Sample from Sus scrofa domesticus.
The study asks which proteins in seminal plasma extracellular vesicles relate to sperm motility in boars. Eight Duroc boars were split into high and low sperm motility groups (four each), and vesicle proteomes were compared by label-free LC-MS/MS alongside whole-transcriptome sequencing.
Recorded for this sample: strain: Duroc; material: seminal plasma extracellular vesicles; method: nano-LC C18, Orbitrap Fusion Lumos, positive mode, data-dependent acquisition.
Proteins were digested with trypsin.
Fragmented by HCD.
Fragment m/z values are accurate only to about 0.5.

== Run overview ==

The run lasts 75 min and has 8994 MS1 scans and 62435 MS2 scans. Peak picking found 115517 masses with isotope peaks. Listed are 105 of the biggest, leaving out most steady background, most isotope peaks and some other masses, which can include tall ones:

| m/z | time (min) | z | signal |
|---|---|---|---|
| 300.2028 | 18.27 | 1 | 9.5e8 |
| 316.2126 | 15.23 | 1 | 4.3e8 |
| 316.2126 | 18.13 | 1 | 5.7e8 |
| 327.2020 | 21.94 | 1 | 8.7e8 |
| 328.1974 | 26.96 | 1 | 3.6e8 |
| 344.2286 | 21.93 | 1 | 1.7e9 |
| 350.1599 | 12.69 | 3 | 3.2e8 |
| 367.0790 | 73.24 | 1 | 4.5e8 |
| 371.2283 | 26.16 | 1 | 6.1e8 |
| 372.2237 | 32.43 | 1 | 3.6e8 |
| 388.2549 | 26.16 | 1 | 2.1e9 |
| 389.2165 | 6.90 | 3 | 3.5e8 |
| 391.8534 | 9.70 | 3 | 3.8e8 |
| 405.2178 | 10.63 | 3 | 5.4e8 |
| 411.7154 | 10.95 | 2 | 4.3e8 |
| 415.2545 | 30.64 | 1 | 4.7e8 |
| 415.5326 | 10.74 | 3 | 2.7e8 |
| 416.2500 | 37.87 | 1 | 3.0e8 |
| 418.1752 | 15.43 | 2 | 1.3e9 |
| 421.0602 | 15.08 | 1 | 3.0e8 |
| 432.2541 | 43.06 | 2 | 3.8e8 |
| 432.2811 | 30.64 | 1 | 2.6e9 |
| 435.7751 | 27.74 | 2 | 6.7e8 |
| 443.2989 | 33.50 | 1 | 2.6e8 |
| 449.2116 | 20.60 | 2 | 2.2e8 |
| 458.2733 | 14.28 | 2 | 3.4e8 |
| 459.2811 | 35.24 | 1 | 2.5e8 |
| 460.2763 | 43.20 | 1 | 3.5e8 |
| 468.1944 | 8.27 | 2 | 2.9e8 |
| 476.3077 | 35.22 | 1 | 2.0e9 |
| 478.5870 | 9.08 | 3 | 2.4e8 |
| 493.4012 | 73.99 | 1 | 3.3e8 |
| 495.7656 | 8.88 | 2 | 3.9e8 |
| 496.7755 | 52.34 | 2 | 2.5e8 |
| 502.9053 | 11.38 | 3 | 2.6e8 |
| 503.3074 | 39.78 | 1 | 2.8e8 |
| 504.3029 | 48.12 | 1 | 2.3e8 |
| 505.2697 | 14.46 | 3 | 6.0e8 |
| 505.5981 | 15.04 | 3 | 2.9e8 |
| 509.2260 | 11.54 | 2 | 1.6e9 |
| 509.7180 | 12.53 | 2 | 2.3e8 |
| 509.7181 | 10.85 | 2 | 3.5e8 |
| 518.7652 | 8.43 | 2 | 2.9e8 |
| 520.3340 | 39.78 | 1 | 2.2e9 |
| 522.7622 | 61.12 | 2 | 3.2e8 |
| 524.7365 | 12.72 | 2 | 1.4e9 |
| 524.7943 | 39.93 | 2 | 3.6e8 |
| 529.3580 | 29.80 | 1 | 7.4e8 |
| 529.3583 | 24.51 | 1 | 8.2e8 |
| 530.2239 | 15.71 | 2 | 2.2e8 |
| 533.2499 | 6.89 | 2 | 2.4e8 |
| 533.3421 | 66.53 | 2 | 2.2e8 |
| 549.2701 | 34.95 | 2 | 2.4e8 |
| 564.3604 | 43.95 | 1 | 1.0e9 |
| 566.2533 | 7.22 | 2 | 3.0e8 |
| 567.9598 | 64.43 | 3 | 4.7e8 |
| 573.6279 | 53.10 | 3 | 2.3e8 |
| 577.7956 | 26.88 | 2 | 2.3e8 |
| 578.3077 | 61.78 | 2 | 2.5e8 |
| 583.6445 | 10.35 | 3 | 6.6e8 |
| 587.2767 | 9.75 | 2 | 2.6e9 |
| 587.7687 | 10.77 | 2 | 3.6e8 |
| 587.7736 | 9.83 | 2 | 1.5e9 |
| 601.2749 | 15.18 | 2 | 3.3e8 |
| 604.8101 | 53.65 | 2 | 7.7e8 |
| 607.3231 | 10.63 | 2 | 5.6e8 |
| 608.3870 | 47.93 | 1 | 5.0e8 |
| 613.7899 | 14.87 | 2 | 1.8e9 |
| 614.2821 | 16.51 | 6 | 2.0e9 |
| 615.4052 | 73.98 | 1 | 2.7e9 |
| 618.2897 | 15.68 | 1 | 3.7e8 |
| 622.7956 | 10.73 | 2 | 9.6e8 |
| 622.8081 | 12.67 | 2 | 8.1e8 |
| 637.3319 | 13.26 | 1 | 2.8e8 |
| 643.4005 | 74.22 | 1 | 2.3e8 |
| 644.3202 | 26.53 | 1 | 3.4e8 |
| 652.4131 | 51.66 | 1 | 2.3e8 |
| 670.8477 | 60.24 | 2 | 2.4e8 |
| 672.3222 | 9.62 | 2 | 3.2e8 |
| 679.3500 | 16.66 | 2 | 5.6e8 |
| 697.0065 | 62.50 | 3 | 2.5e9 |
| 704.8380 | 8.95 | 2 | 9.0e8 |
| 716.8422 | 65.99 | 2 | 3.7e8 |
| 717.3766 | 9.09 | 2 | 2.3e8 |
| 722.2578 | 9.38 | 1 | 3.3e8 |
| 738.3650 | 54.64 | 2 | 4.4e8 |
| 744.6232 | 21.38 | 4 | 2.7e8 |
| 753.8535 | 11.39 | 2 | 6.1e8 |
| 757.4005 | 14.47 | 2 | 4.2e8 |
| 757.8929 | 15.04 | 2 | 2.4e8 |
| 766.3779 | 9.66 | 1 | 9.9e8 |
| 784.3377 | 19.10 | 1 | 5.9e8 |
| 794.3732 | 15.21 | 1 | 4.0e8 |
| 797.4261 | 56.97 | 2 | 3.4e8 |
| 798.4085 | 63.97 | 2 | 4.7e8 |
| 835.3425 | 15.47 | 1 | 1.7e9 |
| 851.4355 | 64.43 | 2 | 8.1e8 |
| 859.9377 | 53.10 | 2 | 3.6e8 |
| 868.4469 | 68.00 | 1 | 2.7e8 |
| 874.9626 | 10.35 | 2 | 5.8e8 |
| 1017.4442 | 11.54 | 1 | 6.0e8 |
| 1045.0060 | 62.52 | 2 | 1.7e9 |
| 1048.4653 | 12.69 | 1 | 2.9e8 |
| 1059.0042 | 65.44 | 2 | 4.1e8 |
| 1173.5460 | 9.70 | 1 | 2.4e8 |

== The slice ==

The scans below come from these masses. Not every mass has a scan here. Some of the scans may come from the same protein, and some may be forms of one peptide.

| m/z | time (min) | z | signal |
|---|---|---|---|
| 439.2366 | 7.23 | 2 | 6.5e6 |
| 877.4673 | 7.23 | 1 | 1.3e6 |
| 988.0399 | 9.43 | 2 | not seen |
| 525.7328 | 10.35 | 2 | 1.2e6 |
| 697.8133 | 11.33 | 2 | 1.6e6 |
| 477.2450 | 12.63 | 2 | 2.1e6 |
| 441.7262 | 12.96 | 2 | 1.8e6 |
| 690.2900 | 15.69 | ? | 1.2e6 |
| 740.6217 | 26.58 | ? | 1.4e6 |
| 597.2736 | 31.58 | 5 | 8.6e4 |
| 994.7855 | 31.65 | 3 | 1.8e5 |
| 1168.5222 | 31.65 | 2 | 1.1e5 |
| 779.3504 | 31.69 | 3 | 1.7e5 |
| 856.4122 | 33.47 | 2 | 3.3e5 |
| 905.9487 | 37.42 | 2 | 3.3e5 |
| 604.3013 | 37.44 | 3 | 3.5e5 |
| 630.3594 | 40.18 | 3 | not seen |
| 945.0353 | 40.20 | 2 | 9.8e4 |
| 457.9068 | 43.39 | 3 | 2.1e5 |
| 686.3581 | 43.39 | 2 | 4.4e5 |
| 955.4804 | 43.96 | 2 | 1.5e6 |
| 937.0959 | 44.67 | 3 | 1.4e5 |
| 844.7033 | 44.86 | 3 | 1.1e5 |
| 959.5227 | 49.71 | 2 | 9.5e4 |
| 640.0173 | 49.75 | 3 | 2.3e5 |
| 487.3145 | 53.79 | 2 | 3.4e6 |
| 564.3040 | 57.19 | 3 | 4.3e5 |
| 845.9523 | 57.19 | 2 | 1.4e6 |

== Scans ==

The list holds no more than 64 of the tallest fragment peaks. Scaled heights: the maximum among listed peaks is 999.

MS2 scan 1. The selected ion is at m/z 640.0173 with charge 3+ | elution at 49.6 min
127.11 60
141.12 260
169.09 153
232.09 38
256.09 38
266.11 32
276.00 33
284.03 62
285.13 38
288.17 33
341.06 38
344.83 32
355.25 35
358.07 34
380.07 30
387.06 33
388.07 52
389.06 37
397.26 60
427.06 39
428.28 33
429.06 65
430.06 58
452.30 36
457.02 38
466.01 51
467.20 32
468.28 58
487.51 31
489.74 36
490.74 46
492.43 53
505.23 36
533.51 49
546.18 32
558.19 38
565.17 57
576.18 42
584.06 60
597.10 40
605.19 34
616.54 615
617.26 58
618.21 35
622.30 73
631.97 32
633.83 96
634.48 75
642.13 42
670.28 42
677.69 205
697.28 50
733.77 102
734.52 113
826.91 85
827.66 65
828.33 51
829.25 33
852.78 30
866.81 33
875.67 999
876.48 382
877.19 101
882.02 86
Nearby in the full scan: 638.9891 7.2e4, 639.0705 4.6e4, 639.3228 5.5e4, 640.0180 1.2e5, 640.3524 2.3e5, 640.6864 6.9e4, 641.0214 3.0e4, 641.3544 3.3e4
Peak annotations:
617.26: y5
492.43: y9²⁺
633.83: y12²⁺ +PGE
677.69: y13²⁺ +S
733.77: y14²⁺ +L
826.91: y15²⁺ +W
875.67: y16²⁺ +P
616.54: y17³⁺ +P
169.09: b2 +AP
266.11: b3 +P
565.17: b5 +WL
141.12: a2
Leading candidate: APPWLSPGEAVVPSQRAR
Certainty: 99%
From: Sodium/hydrogen exchanger (SLC9A3, A0A8D1C756)

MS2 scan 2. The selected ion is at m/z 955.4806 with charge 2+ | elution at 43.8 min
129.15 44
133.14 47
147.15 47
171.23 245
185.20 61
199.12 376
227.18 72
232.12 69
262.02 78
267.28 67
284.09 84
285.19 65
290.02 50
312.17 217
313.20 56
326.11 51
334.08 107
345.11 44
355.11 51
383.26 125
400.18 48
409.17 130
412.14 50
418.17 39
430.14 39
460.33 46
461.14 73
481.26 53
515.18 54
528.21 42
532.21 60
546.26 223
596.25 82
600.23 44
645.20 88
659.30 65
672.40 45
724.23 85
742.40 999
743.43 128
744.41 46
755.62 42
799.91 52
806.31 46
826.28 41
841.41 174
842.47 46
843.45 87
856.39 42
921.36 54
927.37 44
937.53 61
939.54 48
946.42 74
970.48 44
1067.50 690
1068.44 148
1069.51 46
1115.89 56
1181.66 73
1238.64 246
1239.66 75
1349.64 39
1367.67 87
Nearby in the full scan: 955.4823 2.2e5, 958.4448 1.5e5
Peak annotations:
147.15: y1 +K
262.02: y2 +D
409.17: y3 +F
546.26: y4 +H
645.20: y5 +V
742.40: y6 +P
841.41: y7 +V
970.48: y8 +E
1067.50: y9 +P
1181.66: y10 +N
1238.64: y11 +G
1367.67: y12 +E
799.91: y14²⁺ +AC[+57.0215]
856.39: y15²⁺ +I
199.12: b2 +VV
312.17: b3 +I
383.26: b4 +A
672.40: b6 +C[+57.0215]E
843.45: b8 +GN
1069.51: b10 +PE
129.15: y1-H2O
528.21: y4-H2O
1349.64: y12-H2O
826.28: b8-NH3
171.23: a2
284.09: a3
946.42: precursor-H2O²⁺
743.43: y6+i
842.47: y7+i
1068.44: y9+i
1239.66: y11+i
Leading candidate: VVIAC[+57.0215]EGNPEVPVHFDK
Certainty: 99%
From: Ribonuclease 4 (RNASE4, P15468)

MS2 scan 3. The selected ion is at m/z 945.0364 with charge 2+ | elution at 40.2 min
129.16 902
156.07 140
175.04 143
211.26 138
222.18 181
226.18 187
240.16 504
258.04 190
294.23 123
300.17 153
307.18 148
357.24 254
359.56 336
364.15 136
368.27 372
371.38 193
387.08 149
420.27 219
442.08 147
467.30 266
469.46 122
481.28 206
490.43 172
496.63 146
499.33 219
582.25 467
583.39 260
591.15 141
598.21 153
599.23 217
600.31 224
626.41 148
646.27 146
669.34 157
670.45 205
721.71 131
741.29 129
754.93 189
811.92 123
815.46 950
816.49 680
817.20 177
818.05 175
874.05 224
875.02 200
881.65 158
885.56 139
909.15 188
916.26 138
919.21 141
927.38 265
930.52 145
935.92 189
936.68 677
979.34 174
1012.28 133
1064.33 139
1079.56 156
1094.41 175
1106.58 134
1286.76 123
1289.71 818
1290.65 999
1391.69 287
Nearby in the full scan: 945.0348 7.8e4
Peak annotations:
420.27: y4
815.46: y8
1079.56: y10 +TY
1289.71: y12 +PI
258.04: b2 +EK
499.33: b4 +KL
600.31: b5 +T
129.16: y1-H2O
240.16: b2-H2O
368.27: b3-H2O
481.28: b4-H2O
582.25: b5-H2O
935.92: precursor-H2O²⁺
Leading candidate: EKKLTPITYPQGLAMAK
Certainty: 90%
From: small monomeric GTPase (RAC1, A0A8D1KMF9)

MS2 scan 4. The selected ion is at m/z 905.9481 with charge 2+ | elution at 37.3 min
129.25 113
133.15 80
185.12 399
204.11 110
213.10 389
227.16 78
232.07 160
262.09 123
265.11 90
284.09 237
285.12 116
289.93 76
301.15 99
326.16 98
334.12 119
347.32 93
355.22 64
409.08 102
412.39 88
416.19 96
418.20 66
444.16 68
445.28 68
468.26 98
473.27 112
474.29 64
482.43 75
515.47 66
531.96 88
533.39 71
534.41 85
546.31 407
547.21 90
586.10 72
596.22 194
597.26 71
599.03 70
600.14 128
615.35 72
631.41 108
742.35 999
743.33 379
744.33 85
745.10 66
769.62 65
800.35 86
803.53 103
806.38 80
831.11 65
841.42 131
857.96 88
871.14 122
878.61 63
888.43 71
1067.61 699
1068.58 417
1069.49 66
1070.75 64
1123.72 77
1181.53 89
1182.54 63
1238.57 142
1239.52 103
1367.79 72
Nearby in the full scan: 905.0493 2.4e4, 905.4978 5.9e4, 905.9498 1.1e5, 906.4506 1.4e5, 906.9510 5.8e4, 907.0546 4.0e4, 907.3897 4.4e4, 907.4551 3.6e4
Compared with scan 2, the neutral mass is about 99.07 Da lighter. Recurring here: scan 2's y3, y4, y6, y7, y9, y10, y11 and y14²⁺. Shifted by that mass: that scan's b3 to 213.10 (b2 here), b4 to 284.09 (b3 here), b8 to 744.33 (b7 here).
Peak annotations:
262.09: y2 +DK
409.08: y3 +F
546.31: y4 +H
742.35: y6 +PV
841.42: y7 +V
1067.61: y9 +PE
534.41: y9²⁺
1181.53: y10 +N
1238.57: y11 +G
800.35: y14²⁺ +AC[+57.0215]E
213.10: b2 +VI
284.09: b3 +A
444.16: b4 +C[+57.0215]
744.33: b7 +EGN
1069.49: b10 +PEV
185.12: a2
416.19: a4
547.21: y4+i
743.33: y6+i
1068.58: y9+i
1182.54: y10+i
1239.52: y11+i
Leading candidate: VIAC[+57.0215]EGNPEVPVHFDK
Certainty: 99%
From: Ribonuclease 4 (RNASE4, P15468)

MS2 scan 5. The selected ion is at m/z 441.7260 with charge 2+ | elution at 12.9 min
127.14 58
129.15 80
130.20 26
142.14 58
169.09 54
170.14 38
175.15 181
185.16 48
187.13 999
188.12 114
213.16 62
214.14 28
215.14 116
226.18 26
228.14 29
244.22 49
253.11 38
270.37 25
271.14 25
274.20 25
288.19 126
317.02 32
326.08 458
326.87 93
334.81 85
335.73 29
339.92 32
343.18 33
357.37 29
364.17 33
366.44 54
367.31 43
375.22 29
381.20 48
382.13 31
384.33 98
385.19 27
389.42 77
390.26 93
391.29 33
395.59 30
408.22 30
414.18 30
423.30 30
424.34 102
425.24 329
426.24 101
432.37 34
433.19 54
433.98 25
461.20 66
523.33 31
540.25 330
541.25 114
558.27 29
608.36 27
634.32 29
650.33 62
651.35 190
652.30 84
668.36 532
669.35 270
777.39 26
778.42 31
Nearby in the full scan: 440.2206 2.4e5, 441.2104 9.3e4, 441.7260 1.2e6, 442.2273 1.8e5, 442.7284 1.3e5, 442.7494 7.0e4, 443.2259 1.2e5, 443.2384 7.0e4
Peak annotations:
175.15: y1 +R
288.19: y2 +L
425.24: y3 +H
540.25: y4 +D
668.36: y5 +Q
334.81: y5²⁺
384.33: y6²⁺ +V
215.14: b2 +DV
343.18: b3 +Q
408.22: y3-NH3
523.33: y4-NH3
650.33: y5-H2O
651.35: y5-NH3
326.08: b3-NH3
187.13: a2
426.24: y3+i
541.25: y4+i
652.30: y5-NH3+i
669.35: y5+i
Leading candidate: DVQDHLR
Certainty: 99%
From: Ketimine reductase mu-crystallin (A0A480NX20)

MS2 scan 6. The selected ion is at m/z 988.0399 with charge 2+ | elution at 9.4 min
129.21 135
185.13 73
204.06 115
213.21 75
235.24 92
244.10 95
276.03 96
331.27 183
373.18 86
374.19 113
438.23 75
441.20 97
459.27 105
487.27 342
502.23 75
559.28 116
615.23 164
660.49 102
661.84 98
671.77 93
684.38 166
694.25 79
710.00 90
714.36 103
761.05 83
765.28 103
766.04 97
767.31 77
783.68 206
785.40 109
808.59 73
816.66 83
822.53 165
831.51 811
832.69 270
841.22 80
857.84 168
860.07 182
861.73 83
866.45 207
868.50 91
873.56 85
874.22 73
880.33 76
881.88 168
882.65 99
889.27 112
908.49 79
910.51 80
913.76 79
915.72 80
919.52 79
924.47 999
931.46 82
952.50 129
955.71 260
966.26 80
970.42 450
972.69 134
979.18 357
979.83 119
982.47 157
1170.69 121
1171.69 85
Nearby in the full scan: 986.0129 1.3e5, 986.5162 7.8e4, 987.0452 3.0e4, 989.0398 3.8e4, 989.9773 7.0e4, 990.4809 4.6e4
Peak annotations:
244.10: y2 +PK
331.27: y3 +S
459.27: y4 +K
684.38: y6 +PK
868.50: y8 +PS
955.71: y9 +S
1170.69: y11 +NT
714.36: y13²⁺ +EQ
831.51: y15²⁺ +PH
931.46: y17²⁺ +VT
213.21: b2 +IV
919.52: b8
129.21: y1-H2O
185.13: a2
979.18: precursor-H2O²⁺
1171.69: y11+i
Leading candidate: IVTPHEQNTSPSPKKSPK
Certainty: 99%
From: Sodium/potassium-transporting ATPase subunit alpha (ATP1A4, A0A344X2S4)

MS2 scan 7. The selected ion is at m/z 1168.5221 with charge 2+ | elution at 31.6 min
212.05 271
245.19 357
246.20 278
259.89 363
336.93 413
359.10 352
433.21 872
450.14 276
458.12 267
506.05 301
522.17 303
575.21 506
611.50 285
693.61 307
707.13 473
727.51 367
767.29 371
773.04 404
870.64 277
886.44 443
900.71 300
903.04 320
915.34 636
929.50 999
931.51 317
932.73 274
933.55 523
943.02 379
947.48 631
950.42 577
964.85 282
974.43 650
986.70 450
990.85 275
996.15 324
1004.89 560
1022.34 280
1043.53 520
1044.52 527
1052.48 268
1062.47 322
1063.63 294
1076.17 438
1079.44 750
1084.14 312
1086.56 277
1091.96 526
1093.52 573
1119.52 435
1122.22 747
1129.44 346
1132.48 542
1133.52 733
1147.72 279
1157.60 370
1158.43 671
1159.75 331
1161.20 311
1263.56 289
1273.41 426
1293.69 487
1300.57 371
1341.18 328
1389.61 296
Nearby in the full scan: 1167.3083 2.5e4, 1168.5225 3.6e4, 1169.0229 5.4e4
Peak annotations:
433.21: y5
575.21: y7 +AA
929.50: y10 +PPC[+57.0215]
986.70: y11 +G
1043.53: y12 +G
1158.43: y13 +D
245.19: b2 +[+42.0106]-AM
359.10: b3 +N
522.17: b4 +Y
707.13: b6 +NA
950.42: b8 +KD
1079.44: b9 +E
1293.69: b11 +VD
1062.47: b9-NH3
1389.61: b13-H2O
1086.56: b22-H2O²⁺
1159.75: precursor-H2O²⁺
Leading candidate: [+42.0106]-AMNYNAKDEVDGGPPC[+57.0215]AAGGTAK
Certainty: 99%
From: Cell cycle control protein (TMEM30A, A0A8D1F655)

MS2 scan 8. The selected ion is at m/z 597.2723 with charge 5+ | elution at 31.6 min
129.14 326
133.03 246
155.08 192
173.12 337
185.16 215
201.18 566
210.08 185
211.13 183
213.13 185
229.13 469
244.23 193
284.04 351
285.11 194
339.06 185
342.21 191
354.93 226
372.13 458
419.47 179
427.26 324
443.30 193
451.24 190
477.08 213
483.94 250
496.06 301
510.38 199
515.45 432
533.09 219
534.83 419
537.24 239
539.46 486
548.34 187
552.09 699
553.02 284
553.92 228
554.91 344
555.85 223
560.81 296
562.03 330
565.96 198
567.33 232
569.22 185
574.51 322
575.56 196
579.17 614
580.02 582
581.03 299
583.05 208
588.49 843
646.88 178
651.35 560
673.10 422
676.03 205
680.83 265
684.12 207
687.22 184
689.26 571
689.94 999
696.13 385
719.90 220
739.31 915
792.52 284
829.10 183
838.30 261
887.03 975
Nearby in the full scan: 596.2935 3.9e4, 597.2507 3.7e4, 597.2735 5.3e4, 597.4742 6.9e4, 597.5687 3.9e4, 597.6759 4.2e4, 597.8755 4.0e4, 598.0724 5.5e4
Peak annotations:
838.30: y7
739.31: y12²⁺
229.13: b2 +VE
201.18: a2
483.94: y8²⁺ or b9²⁺
673.10: y16³⁺ or b17³⁺
Leading candidate: VEPGPEDELHDQC[+57.0215]VPWKKNAC[+57.0215]C[+57.0215]SAR
Certainty: 90%
From: Folate receptor beta (A0A4X1V0D5)

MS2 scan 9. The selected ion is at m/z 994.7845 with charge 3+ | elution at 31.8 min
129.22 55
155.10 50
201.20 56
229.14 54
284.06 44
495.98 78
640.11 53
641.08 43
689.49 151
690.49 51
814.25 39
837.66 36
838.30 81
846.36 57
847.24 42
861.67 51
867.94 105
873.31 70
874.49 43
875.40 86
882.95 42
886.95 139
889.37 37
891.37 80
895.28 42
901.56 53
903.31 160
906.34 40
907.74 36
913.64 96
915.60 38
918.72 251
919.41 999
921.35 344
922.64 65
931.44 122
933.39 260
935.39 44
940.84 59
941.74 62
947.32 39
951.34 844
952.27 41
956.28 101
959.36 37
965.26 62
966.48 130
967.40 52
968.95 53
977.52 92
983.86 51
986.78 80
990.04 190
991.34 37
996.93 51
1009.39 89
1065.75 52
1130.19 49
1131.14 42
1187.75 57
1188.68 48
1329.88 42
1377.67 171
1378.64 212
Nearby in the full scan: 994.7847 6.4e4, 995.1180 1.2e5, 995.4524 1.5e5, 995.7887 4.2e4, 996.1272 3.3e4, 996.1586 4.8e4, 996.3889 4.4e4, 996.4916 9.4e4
Peak annotations:
838.30: y7
689.49: y11²⁺
882.95: y14²⁺ +QC[+57.0215]V
1065.75: y17²⁺ +LHD
1187.75: y19²⁺ +DE
918.72: y23³⁺
201.20: a2
931.44: y15-H2O²⁺ or b24-NH3³⁺
966.48: y8 or b9
1009.39: y16²⁺ or b17²⁺
1377.67: y11 or y23²⁺
Leading candidate: VEPGPEDELHDQC[+57.0215]VPWKKNAC[+57.0215]C[+57.0215]SAR
Certainty: 90%
From: Folate receptor beta (A0A4X1V0D5)

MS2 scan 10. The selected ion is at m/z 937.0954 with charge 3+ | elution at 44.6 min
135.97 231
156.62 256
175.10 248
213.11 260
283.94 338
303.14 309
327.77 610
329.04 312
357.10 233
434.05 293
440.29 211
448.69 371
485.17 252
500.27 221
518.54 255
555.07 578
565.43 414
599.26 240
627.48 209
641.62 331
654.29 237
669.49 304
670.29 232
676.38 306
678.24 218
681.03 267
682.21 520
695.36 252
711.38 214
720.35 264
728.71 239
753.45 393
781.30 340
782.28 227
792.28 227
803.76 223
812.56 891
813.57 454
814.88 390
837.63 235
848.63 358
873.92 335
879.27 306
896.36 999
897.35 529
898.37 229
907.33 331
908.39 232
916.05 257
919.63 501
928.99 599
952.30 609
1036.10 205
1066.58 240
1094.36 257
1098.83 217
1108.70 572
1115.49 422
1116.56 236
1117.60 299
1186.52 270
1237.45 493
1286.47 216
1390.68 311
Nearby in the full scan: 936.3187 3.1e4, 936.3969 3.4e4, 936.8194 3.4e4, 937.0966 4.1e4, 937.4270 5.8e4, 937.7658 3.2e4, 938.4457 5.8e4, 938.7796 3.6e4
Peak annotations:
175.10: y1 +R
303.14: y2 +Q
434.05: y3 +M
678.24: y5 +LM
792.28: y6 +N
952.30: y7 +C[+57.0215]
1115.49: y8 +Y
1186.52: y9 +A
682.21: b5
781.30: b6 +V
896.36: b7 +D
448.69: b7²⁺
1108.70: b9 +PD
555.07: b9²⁺
669.49: b12²⁺ +ATG
812.56: b15²⁺ +GND
1066.58: b19²⁺
711.38: b19³⁺
654.29: a5
565.43: y4 or b16³⁺
803.76: b15-NH3²⁺ or b15-H2O²⁺
879.27: b23³⁺ or b7-NH3
135.97: imm Y
897.35: b7+i
1116.56: y8+i
Leading candidate: FLRQHVDPDATGGNDAYC[+57.0215]NLMMQR
Certainty: 99%
From: Ribonuclease 4 (RNASE4, P15468)

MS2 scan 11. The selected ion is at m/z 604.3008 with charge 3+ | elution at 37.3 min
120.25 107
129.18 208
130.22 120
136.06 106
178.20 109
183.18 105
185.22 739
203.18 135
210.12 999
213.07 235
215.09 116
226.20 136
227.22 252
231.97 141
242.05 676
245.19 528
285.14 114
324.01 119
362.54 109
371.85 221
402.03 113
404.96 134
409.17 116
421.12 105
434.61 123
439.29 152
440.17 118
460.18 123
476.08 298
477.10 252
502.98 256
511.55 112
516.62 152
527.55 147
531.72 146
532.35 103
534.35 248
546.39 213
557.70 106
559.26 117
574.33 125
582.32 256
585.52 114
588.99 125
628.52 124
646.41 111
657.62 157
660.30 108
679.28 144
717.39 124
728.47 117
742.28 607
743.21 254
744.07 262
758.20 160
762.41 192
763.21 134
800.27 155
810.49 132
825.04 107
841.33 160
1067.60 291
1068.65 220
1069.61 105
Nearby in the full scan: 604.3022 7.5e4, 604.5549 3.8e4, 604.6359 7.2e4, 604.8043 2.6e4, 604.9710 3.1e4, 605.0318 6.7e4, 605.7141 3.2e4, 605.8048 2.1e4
The same neutral mass as scan 4, at another charge and at about the same time. Recurring here: scan 4's b2, y3, y6, y9, y9²⁺ and y14²⁺.
Peak annotations:
409.17: y3 +FDK
742.28: y6 +PVH
371.85: y6²⁺
1067.60: y9 +PEV
534.35: y9²⁺
800.27: y14²⁺
213.07: b2 +VI
185.22: a2
421.12: b8²⁺ or y7²⁺
841.33: y7 or b8
743.21: y6+i
1068.65: y9+i
Leading candidate: VIAC[+57.0215]EGNPEVPVHFDK
Certainty: 85%
Runners-up: none of these (15%)
From: Ribonuclease 4 (RNASE4, P15468)

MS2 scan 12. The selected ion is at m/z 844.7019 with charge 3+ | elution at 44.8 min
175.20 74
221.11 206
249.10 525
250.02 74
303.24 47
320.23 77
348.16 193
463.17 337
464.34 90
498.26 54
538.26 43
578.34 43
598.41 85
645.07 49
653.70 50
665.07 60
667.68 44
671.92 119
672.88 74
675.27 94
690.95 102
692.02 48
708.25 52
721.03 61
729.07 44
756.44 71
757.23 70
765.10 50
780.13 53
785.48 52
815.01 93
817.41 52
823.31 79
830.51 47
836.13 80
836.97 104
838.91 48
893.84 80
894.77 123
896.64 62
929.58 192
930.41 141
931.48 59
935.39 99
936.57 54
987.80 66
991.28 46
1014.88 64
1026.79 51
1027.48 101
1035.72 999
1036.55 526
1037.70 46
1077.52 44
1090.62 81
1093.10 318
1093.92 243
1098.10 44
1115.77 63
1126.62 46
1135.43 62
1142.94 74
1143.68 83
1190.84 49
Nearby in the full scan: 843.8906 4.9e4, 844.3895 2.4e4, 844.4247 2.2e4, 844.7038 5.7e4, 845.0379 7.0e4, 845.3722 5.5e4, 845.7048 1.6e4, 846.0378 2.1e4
Peak annotations:
175.20: y1 +R
671.92: y10²⁺
815.01: y13²⁺ +GND
893.84: y15²⁺ +TG
929.58: y16²⁺ +A
1035.72: y18²⁺ +PD
690.95: y18³⁺
1093.10: y19²⁺ +D
249.10: b2 +[-17.0265]-QH
348.16: b3 +V
463.17: b4 +D
675.27: b6 +PD
538.26: b11²⁺
817.41: y6-NH3
1090.62: y8-H2O
221.11: a2
320.23: a3
464.34: b4+i
Leading candidate: [-17.0265]-QHVDPDATGGNDAYC[+57.0215]NLMMQRR
Certainty: 99%
From: Ribonuclease 4 (RNASE4, P15468)

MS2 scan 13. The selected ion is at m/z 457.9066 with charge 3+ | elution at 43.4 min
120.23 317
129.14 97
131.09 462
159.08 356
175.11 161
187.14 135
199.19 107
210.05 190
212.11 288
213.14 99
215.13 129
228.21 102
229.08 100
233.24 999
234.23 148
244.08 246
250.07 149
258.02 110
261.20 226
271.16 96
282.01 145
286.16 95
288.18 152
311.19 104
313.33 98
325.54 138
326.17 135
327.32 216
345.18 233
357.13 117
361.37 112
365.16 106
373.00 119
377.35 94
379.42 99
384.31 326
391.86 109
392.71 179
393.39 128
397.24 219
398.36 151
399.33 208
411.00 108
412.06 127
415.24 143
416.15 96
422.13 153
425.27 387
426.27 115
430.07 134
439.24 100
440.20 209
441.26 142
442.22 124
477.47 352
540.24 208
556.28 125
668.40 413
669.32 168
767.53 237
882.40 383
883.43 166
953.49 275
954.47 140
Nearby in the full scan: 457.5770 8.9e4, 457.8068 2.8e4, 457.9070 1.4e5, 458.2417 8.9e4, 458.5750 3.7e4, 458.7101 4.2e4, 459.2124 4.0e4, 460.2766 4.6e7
Compared with scan 5, this peptide measures about 489.26 Da heavier. Shared peaks include that scan's y1, y2, y3, y4, y5 and y6²⁺.
Peak annotations:
175.11: y1 +R
288.18: y2 +L
425.27: y3 +H
540.24: y4 +D
668.40: y5 +Q
767.53: y6 +V
384.31: y6²⁺
882.40: y7 +D
953.49: y8 +A
477.47: y8²⁺
556.28: y10²⁺ +SA
261.20: b2 +FL
131.09: b2²⁺
233.24: a2
120.23: imm F
426.27: y3+i
669.32: y5+i
883.43: y7+i
954.47: y8+i
Leading candidate: FLSAADVQDHLR
Certainty: 99%
From: Ketimine reductase mu-crystallin (A0A480NX20)

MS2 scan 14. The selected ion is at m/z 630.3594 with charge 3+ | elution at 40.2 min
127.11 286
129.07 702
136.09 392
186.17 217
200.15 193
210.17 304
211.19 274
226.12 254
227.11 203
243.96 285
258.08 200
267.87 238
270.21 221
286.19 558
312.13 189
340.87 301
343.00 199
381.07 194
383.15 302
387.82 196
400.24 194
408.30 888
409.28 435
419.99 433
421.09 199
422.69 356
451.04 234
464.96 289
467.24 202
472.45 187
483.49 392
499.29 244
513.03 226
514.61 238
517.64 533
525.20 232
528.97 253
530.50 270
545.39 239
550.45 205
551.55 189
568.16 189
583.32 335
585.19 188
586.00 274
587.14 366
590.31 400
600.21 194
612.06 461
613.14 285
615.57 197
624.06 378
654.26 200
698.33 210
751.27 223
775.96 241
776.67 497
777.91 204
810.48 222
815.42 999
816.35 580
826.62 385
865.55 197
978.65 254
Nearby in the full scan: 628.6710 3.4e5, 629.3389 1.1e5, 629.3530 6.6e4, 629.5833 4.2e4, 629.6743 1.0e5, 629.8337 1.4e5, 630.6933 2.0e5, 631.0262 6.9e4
The same neutral mass as scan 3, in a different charge state and at about the same time. The peaks in common include that scan's b2, b4, b5, y4 and y8.
Peak annotations:
419.99: y4
590.31: y6 +GL
815.42: y8 +PQ
408.30: y8²⁺
978.65: y9 +Y
258.08: b2 +EK
499.29: b4 +KL
600.21: b5 +T
810.48: b7 +PI
514.61: b14³⁺
129.07: y1-H2O
200.15: y2-H2O
528.97: b9-H2O²⁺
136.09: imm Y
816.35: y8+i
Leading candidate: EKKLTPITYPQGLAMAK
Certainty: 99%
From: small monomeric GTPase (RAC1, A0A8D1KMF9)

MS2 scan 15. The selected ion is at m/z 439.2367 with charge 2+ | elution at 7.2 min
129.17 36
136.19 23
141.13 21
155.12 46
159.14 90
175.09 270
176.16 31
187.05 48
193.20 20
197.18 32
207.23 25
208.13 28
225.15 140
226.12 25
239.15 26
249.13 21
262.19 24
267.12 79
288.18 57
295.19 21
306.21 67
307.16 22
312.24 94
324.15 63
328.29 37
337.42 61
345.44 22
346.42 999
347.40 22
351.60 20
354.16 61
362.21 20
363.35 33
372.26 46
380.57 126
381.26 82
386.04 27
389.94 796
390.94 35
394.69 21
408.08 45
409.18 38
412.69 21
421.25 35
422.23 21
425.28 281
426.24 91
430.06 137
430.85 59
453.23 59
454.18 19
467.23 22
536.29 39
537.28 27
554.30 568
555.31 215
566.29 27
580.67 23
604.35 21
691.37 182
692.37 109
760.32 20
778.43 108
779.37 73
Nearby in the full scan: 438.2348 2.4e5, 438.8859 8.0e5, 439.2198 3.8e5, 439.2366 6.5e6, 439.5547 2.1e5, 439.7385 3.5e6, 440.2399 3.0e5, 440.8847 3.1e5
Peak annotations:
175.09: y1 +R
312.24: y2 +H
425.28: y3 +L
554.30: y4 +E
691.37: y5 +H
346.42: y5²⁺
778.43: y6 +S
389.94: y6²⁺
187.05: b2 +VS
324.15: b3 +H
453.23: b4 +E
566.29: b5 +L
295.19: y2-NH3
536.29: y4-H2O
760.32: y6-H2O
306.21: b3-H2O
159.14: a2
430.06: precursor-H2O²⁺
426.24: y3+i
454.18: b4+i
555.31: y4+i
Leading candidate: VSHELHR
Certainty: 99%
From: Folate receptor beta (A0A4X1V0D5)

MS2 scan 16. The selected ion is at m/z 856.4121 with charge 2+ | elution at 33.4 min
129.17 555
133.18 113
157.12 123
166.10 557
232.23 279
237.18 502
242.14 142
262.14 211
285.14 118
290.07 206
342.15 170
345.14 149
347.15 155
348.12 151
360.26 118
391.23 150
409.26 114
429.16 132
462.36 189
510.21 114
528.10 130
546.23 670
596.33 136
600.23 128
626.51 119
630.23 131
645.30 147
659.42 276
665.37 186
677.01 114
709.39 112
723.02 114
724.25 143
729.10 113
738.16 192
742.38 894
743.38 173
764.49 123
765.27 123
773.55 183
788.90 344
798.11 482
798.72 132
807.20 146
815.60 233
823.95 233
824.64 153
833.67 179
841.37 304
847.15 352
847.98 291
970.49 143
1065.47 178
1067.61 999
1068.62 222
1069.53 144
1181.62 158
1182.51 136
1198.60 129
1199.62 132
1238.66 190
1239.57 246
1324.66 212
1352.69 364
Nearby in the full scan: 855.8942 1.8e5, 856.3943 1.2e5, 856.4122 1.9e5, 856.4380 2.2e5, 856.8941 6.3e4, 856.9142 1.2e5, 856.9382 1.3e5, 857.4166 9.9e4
Relative to scan 4, the neutral mass is about 99.07 Da lighter. Recurring here: that scan's y2, y3, y4, y7, y9, y10 and y11. Moved by the same mass: scan 4's b4 to 345.14 (b3 here).
Peak annotations:
262.14: y2 +DK
409.26: y3 +F
546.23: y4 +H
841.37: y7 +VPV
1067.61: y9 +PE
1181.62: y10 +N
1238.66: y11 +G
764.49: y13²⁺ +C[+57.0215]E
345.14: b3 +IAC[+57.0215]
129.17: y1-H2O
391.23: y3-H2O
157.12: a2
645.30: b6 or y5
742.38: y6 or b7
970.49: y8 or b9
847.15: precursor-H2O²⁺
1068.62: y9+i
1182.51: y10+i
Leading candidate: IAC[+57.0215]EGNPEVPVHFDK
Certainty: 99%
From: Ribonuclease 4 (RNASE4, P15468)

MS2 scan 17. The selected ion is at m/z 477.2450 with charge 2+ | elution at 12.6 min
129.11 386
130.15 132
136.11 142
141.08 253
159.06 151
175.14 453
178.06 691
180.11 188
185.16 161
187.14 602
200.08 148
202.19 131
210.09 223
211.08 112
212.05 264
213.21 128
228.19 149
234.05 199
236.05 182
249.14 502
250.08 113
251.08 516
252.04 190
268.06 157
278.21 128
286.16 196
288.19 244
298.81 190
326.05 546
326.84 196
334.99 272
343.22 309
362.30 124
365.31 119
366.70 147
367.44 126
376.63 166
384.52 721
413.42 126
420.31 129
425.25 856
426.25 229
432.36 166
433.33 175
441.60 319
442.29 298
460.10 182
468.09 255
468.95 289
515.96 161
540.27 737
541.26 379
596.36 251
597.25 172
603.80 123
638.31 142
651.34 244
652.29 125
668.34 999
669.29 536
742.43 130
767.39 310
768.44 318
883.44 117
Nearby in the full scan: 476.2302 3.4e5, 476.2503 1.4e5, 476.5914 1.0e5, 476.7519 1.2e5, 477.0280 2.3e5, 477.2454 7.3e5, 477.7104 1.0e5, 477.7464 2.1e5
Relative to scan 5, this peptide measures about 71.04 Da heavier. The peaks in common include that scan's y1, y2, y3, y4, y5 and y6²⁺. Moved by the same mass: that scan's b2 to 286.16 (b3 here).
Peak annotations:
175.14: y1 +R
288.19: y2 +L
425.25: y3 +H
540.27: y4 +D
668.34: y5 +Q
767.39: y6 +V
384.52: y6²⁺
441.60: y7²⁺ +D
187.14: b2 +AD
286.16: b3 +V
651.34: y5-NH3
268.06: b3-H2O
159.06: a2
638.31: a6
468.09: precursor-H2O²⁺
426.25: y3+i
652.29: y5-NH3+i
669.29: y5+i
Leading candidate: ADVQDHLR
Certainty: 99%
From: Ketimine reductase mu-crystallin (A0A480NX20)

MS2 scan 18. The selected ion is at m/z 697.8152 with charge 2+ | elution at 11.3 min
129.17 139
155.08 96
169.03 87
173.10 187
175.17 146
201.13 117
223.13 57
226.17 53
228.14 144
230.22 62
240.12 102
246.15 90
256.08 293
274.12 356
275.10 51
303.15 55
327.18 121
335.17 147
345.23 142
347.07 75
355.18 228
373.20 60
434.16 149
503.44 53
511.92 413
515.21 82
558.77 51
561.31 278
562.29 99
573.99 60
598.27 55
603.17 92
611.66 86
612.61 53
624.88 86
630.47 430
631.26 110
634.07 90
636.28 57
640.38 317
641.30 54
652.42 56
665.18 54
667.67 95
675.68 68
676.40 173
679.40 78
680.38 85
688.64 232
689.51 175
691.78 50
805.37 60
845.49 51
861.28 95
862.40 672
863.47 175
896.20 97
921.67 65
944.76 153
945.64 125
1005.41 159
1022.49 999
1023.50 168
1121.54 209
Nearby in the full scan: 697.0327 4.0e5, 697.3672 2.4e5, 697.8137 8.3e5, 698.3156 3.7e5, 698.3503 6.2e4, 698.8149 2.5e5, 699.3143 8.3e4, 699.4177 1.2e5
Peak annotations:
175.17: y1 +R
335.17: y2 +C[+57.0215]
434.16: y3 +V
562.29: y4 +K
676.40: y5 +N
862.40: y7 +GE
1022.49: y8 +C[+57.0215]
511.92: y8²⁺
1121.54: y9 +V
561.31: y9²⁺
640.38: y11²⁺ +GT
173.10: b2 +DG
274.12: b3 +T
373.20: b4 +V
845.49: y7-NH3
1005.41: y8-NH3
155.08: b2-H2O
256.08: b3-H2O
355.18: b4-H2O
515.21: b5-H2O
246.15: a3
345.23: a4
688.64: precursor-H2O²⁺
863.47: y7+i
1023.50: y8+i
Leading candidate: DGTVC[+57.0215]GENKVC[+57.0215]R
Certainty: 99%
From: Disintegrin and metalloproteinase domain-containing protein 2 (ADAM2, A0A8D1KBK0)

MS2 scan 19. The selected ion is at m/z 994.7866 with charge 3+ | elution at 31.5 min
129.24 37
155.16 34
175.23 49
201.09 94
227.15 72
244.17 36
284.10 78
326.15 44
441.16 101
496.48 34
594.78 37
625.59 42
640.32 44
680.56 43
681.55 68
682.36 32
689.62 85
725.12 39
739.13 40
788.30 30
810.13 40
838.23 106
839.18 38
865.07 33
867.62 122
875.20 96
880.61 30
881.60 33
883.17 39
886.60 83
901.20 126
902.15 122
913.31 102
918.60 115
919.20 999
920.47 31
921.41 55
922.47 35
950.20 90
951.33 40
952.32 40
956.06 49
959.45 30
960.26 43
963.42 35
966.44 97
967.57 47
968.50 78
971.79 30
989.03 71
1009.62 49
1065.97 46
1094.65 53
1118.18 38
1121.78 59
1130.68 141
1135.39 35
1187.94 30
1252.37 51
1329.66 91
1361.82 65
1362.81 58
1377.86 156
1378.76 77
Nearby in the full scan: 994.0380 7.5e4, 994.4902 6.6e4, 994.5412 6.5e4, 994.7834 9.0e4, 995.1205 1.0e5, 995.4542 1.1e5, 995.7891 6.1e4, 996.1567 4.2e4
Same precursor as scan 9 and at about the same time. Recurring here: scan 9's y7, y11²⁺, y14²⁺ and y23³⁺.
Peak annotations:
175.23: y1 +R
838.23: y7
1094.65: y9 +KK
689.62: y11²⁺ +PW
739.13: y12²⁺ +V
883.17: y14²⁺ +QC[+57.0215]
867.62: y21³⁺
886.60: y22³⁺ +G
919.20: y23³⁺ +P
326.15: b3 +VEP
201.09: a2
913.31: b23³⁺ or y23-NH3³⁺
966.44: y8 or b9
1377.86: y23²⁺ or y11
839.18: y7+i
Leading candidate: VEPGPEDELHDQC[+57.0215]VPWKKNAC[+57.0215]C[+57.0215]SAR
Certainty: 99%
From: Folate receptor beta (A0A4X1V0D5)

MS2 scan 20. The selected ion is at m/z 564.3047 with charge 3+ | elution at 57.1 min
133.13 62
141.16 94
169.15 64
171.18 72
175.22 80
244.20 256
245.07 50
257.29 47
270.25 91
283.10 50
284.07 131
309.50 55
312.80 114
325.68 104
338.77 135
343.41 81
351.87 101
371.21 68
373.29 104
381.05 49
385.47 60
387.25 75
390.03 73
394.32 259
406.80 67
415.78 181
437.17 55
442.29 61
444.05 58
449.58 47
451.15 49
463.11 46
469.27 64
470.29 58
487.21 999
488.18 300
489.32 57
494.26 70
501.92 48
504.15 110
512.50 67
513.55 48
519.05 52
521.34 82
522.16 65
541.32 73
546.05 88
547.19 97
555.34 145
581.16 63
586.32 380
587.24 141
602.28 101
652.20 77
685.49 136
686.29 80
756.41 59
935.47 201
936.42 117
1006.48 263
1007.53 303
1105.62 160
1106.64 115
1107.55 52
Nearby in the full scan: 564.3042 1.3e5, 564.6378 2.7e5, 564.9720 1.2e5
Peak annotations:
175.22: y1 +R
487.21: y4 +PSQ
244.20: y4²⁺
586.32: y5 +V
685.49: y6 +V
343.41: y6²⁺
756.41: y7 +A
169.15: b2 +AP
652.20: b6
935.47: b9 +PGE
1006.48: b10 +A
504.15: b10²⁺
1105.62: b11 +V
469.27: y4-H2O
141.16: a2
488.18: y4+i
587.24: y5+i
936.42: b9+i
1106.64: b11+i
Leading candidate: APPWLSPGEAVVPSQR
Certainty: 99%
From: Sodium/hydrogen exchanger (SLC9A3, A0A8D1C756)

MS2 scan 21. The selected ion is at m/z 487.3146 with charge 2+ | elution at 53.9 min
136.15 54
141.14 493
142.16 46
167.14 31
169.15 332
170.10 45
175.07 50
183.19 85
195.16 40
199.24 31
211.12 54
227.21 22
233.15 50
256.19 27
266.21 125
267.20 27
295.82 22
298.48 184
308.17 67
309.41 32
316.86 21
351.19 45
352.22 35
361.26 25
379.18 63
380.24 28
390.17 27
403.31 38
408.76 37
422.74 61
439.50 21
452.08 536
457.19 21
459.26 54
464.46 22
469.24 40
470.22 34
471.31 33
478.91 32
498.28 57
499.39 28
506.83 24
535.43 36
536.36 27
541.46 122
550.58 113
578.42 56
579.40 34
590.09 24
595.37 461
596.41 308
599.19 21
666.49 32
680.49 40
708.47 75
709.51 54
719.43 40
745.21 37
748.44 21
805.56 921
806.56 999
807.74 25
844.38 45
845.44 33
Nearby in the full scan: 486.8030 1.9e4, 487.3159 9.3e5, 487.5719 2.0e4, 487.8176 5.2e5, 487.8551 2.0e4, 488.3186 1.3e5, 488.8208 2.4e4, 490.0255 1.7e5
Peak annotations:
175.07: y1 +R
498.28: y4 +PIL
595.37: y5 +P
298.48: y5²⁺
708.47: y6 +L
805.56: y7 +P
452.08: y8²⁺ +P
169.15: b2 +AP
266.21: b3 +P
379.18: b4 +L
361.26: b4-H2O
141.14: a2
351.19: a4
Leading candidate: APPLPPILR
Certainty: 99%
From: WAS/WASL-interacting protein family member 2 (WIPF2, F1RXC5)

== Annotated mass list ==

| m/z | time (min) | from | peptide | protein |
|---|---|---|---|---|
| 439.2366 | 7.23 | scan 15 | VSHELHR | Folate receptor beta (A0A4X1V0D5) |
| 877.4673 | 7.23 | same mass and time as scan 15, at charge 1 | VSHELHR | Folate receptor beta (A0A4X1V0D5) |
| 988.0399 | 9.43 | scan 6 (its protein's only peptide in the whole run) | IVTPHEQNTSPSPKKSPK | ATP1A4 (rests on one peptide) |
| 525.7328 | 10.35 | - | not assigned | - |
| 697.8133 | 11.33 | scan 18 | DGTVC[+57.0215]GENKVC[+57.0215]R | ADAM2 |
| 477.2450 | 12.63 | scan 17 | ADVQDHLR | Ketimine reductase mu-crystallin (A0A480NX20) |
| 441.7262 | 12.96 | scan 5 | DVQDHLR | Ketimine reductase mu-crystallin (A0A480NX20) |
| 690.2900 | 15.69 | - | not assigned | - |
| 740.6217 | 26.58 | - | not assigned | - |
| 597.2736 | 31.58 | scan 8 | VEPGPEDELHDQC[+57.0215]VPWKKNAC[+57.0215]C[+57.0215]SAR | Folate receptor beta (A0A4X1V0D5) |
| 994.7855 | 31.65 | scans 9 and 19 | VEPGPEDELHDQC[+57.0215]VPWKKNAC[+57.0215]C[+57.0215]SAR | Folate receptor beta (A0A4X1V0D5) |
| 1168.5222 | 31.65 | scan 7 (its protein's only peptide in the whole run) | [+42.0106]-AMNYNAKDEVDGGPPC[+57.0215]AAGGTAK | TMEM30A (rests on one peptide) |
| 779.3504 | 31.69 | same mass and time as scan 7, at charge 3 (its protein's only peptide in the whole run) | [+42.0106]-AMNYNAKDEVDGGPPC[+57.0215]AAGGTAK | TMEM30A (rests on one peptide) |
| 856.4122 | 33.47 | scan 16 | IAC[+57.0215]EGNPEVPVHFDK | RNASE4 |
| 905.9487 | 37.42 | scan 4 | VIAC[+57.0215]EGNPEVPVHFDK | RNASE4 |
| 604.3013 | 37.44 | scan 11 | VIAC[+57.0215]EGNPEVPVHFDK | RNASE4 |
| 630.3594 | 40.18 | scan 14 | EKKLTPITYPQGLAMAK | RAC1 |
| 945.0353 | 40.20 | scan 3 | EKKLTPITYPQGLAMAK | RAC1 |
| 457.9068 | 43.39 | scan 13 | FLSAADVQDHLR | Ketimine reductase mu-crystallin (A0A480NX20) |
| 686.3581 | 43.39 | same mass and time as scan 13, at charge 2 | FLSAADVQDHLR | Ketimine reductase mu-crystallin (A0A480NX20) |
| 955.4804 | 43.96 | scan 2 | VVIAC[+57.0215]EGNPEVPVHFDK | RNASE4 |
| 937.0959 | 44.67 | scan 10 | FLRQHVDPDATGGNDAYC[+57.0215]NLMMQR | RNASE4 |
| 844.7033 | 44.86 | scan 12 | [-17.0265]-QHVDPDATGGNDAYC[+57.0215]NLMMQRR | RNASE4 |
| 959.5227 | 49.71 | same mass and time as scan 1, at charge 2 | APPWLSPGEAVVPSQRAR | SLC9A3 |
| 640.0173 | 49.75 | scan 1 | APPWLSPGEAVVPSQRAR | SLC9A3 |
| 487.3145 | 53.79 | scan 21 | APPLPPILR | WIPF2 |
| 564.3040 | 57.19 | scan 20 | APPWLSPGEAVVPSQR | SLC9A3 |
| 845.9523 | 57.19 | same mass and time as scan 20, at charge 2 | APPWLSPGEAVVPSQR | SLC9A3 |

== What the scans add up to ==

- Scans 1 and 20: 2 peptides of Sodium/hydrogen exchanger (SLC9A3, A0A8D1C756). These scans cover residues 773-790 of its 836 residues.
- Scans 2, 4, 10, 11, 12 and 16: 5 peptides of Ribonuclease 4 (RNASE4, P15468). These scans cover residues 36-60 and 131-147 of its 147 residues.
- Scans 5, 13 and 17: 3 peptides of Ketimine reductase mu-crystallin (A0A480NX20). These scans cover residues 7-18 of its 339 residues.
- Scans 8, 9, 15 and 19: 2 peptides of Folate receptor beta (A0A4X1V0D5). These scans cover residues 179-210 of its 393 residues.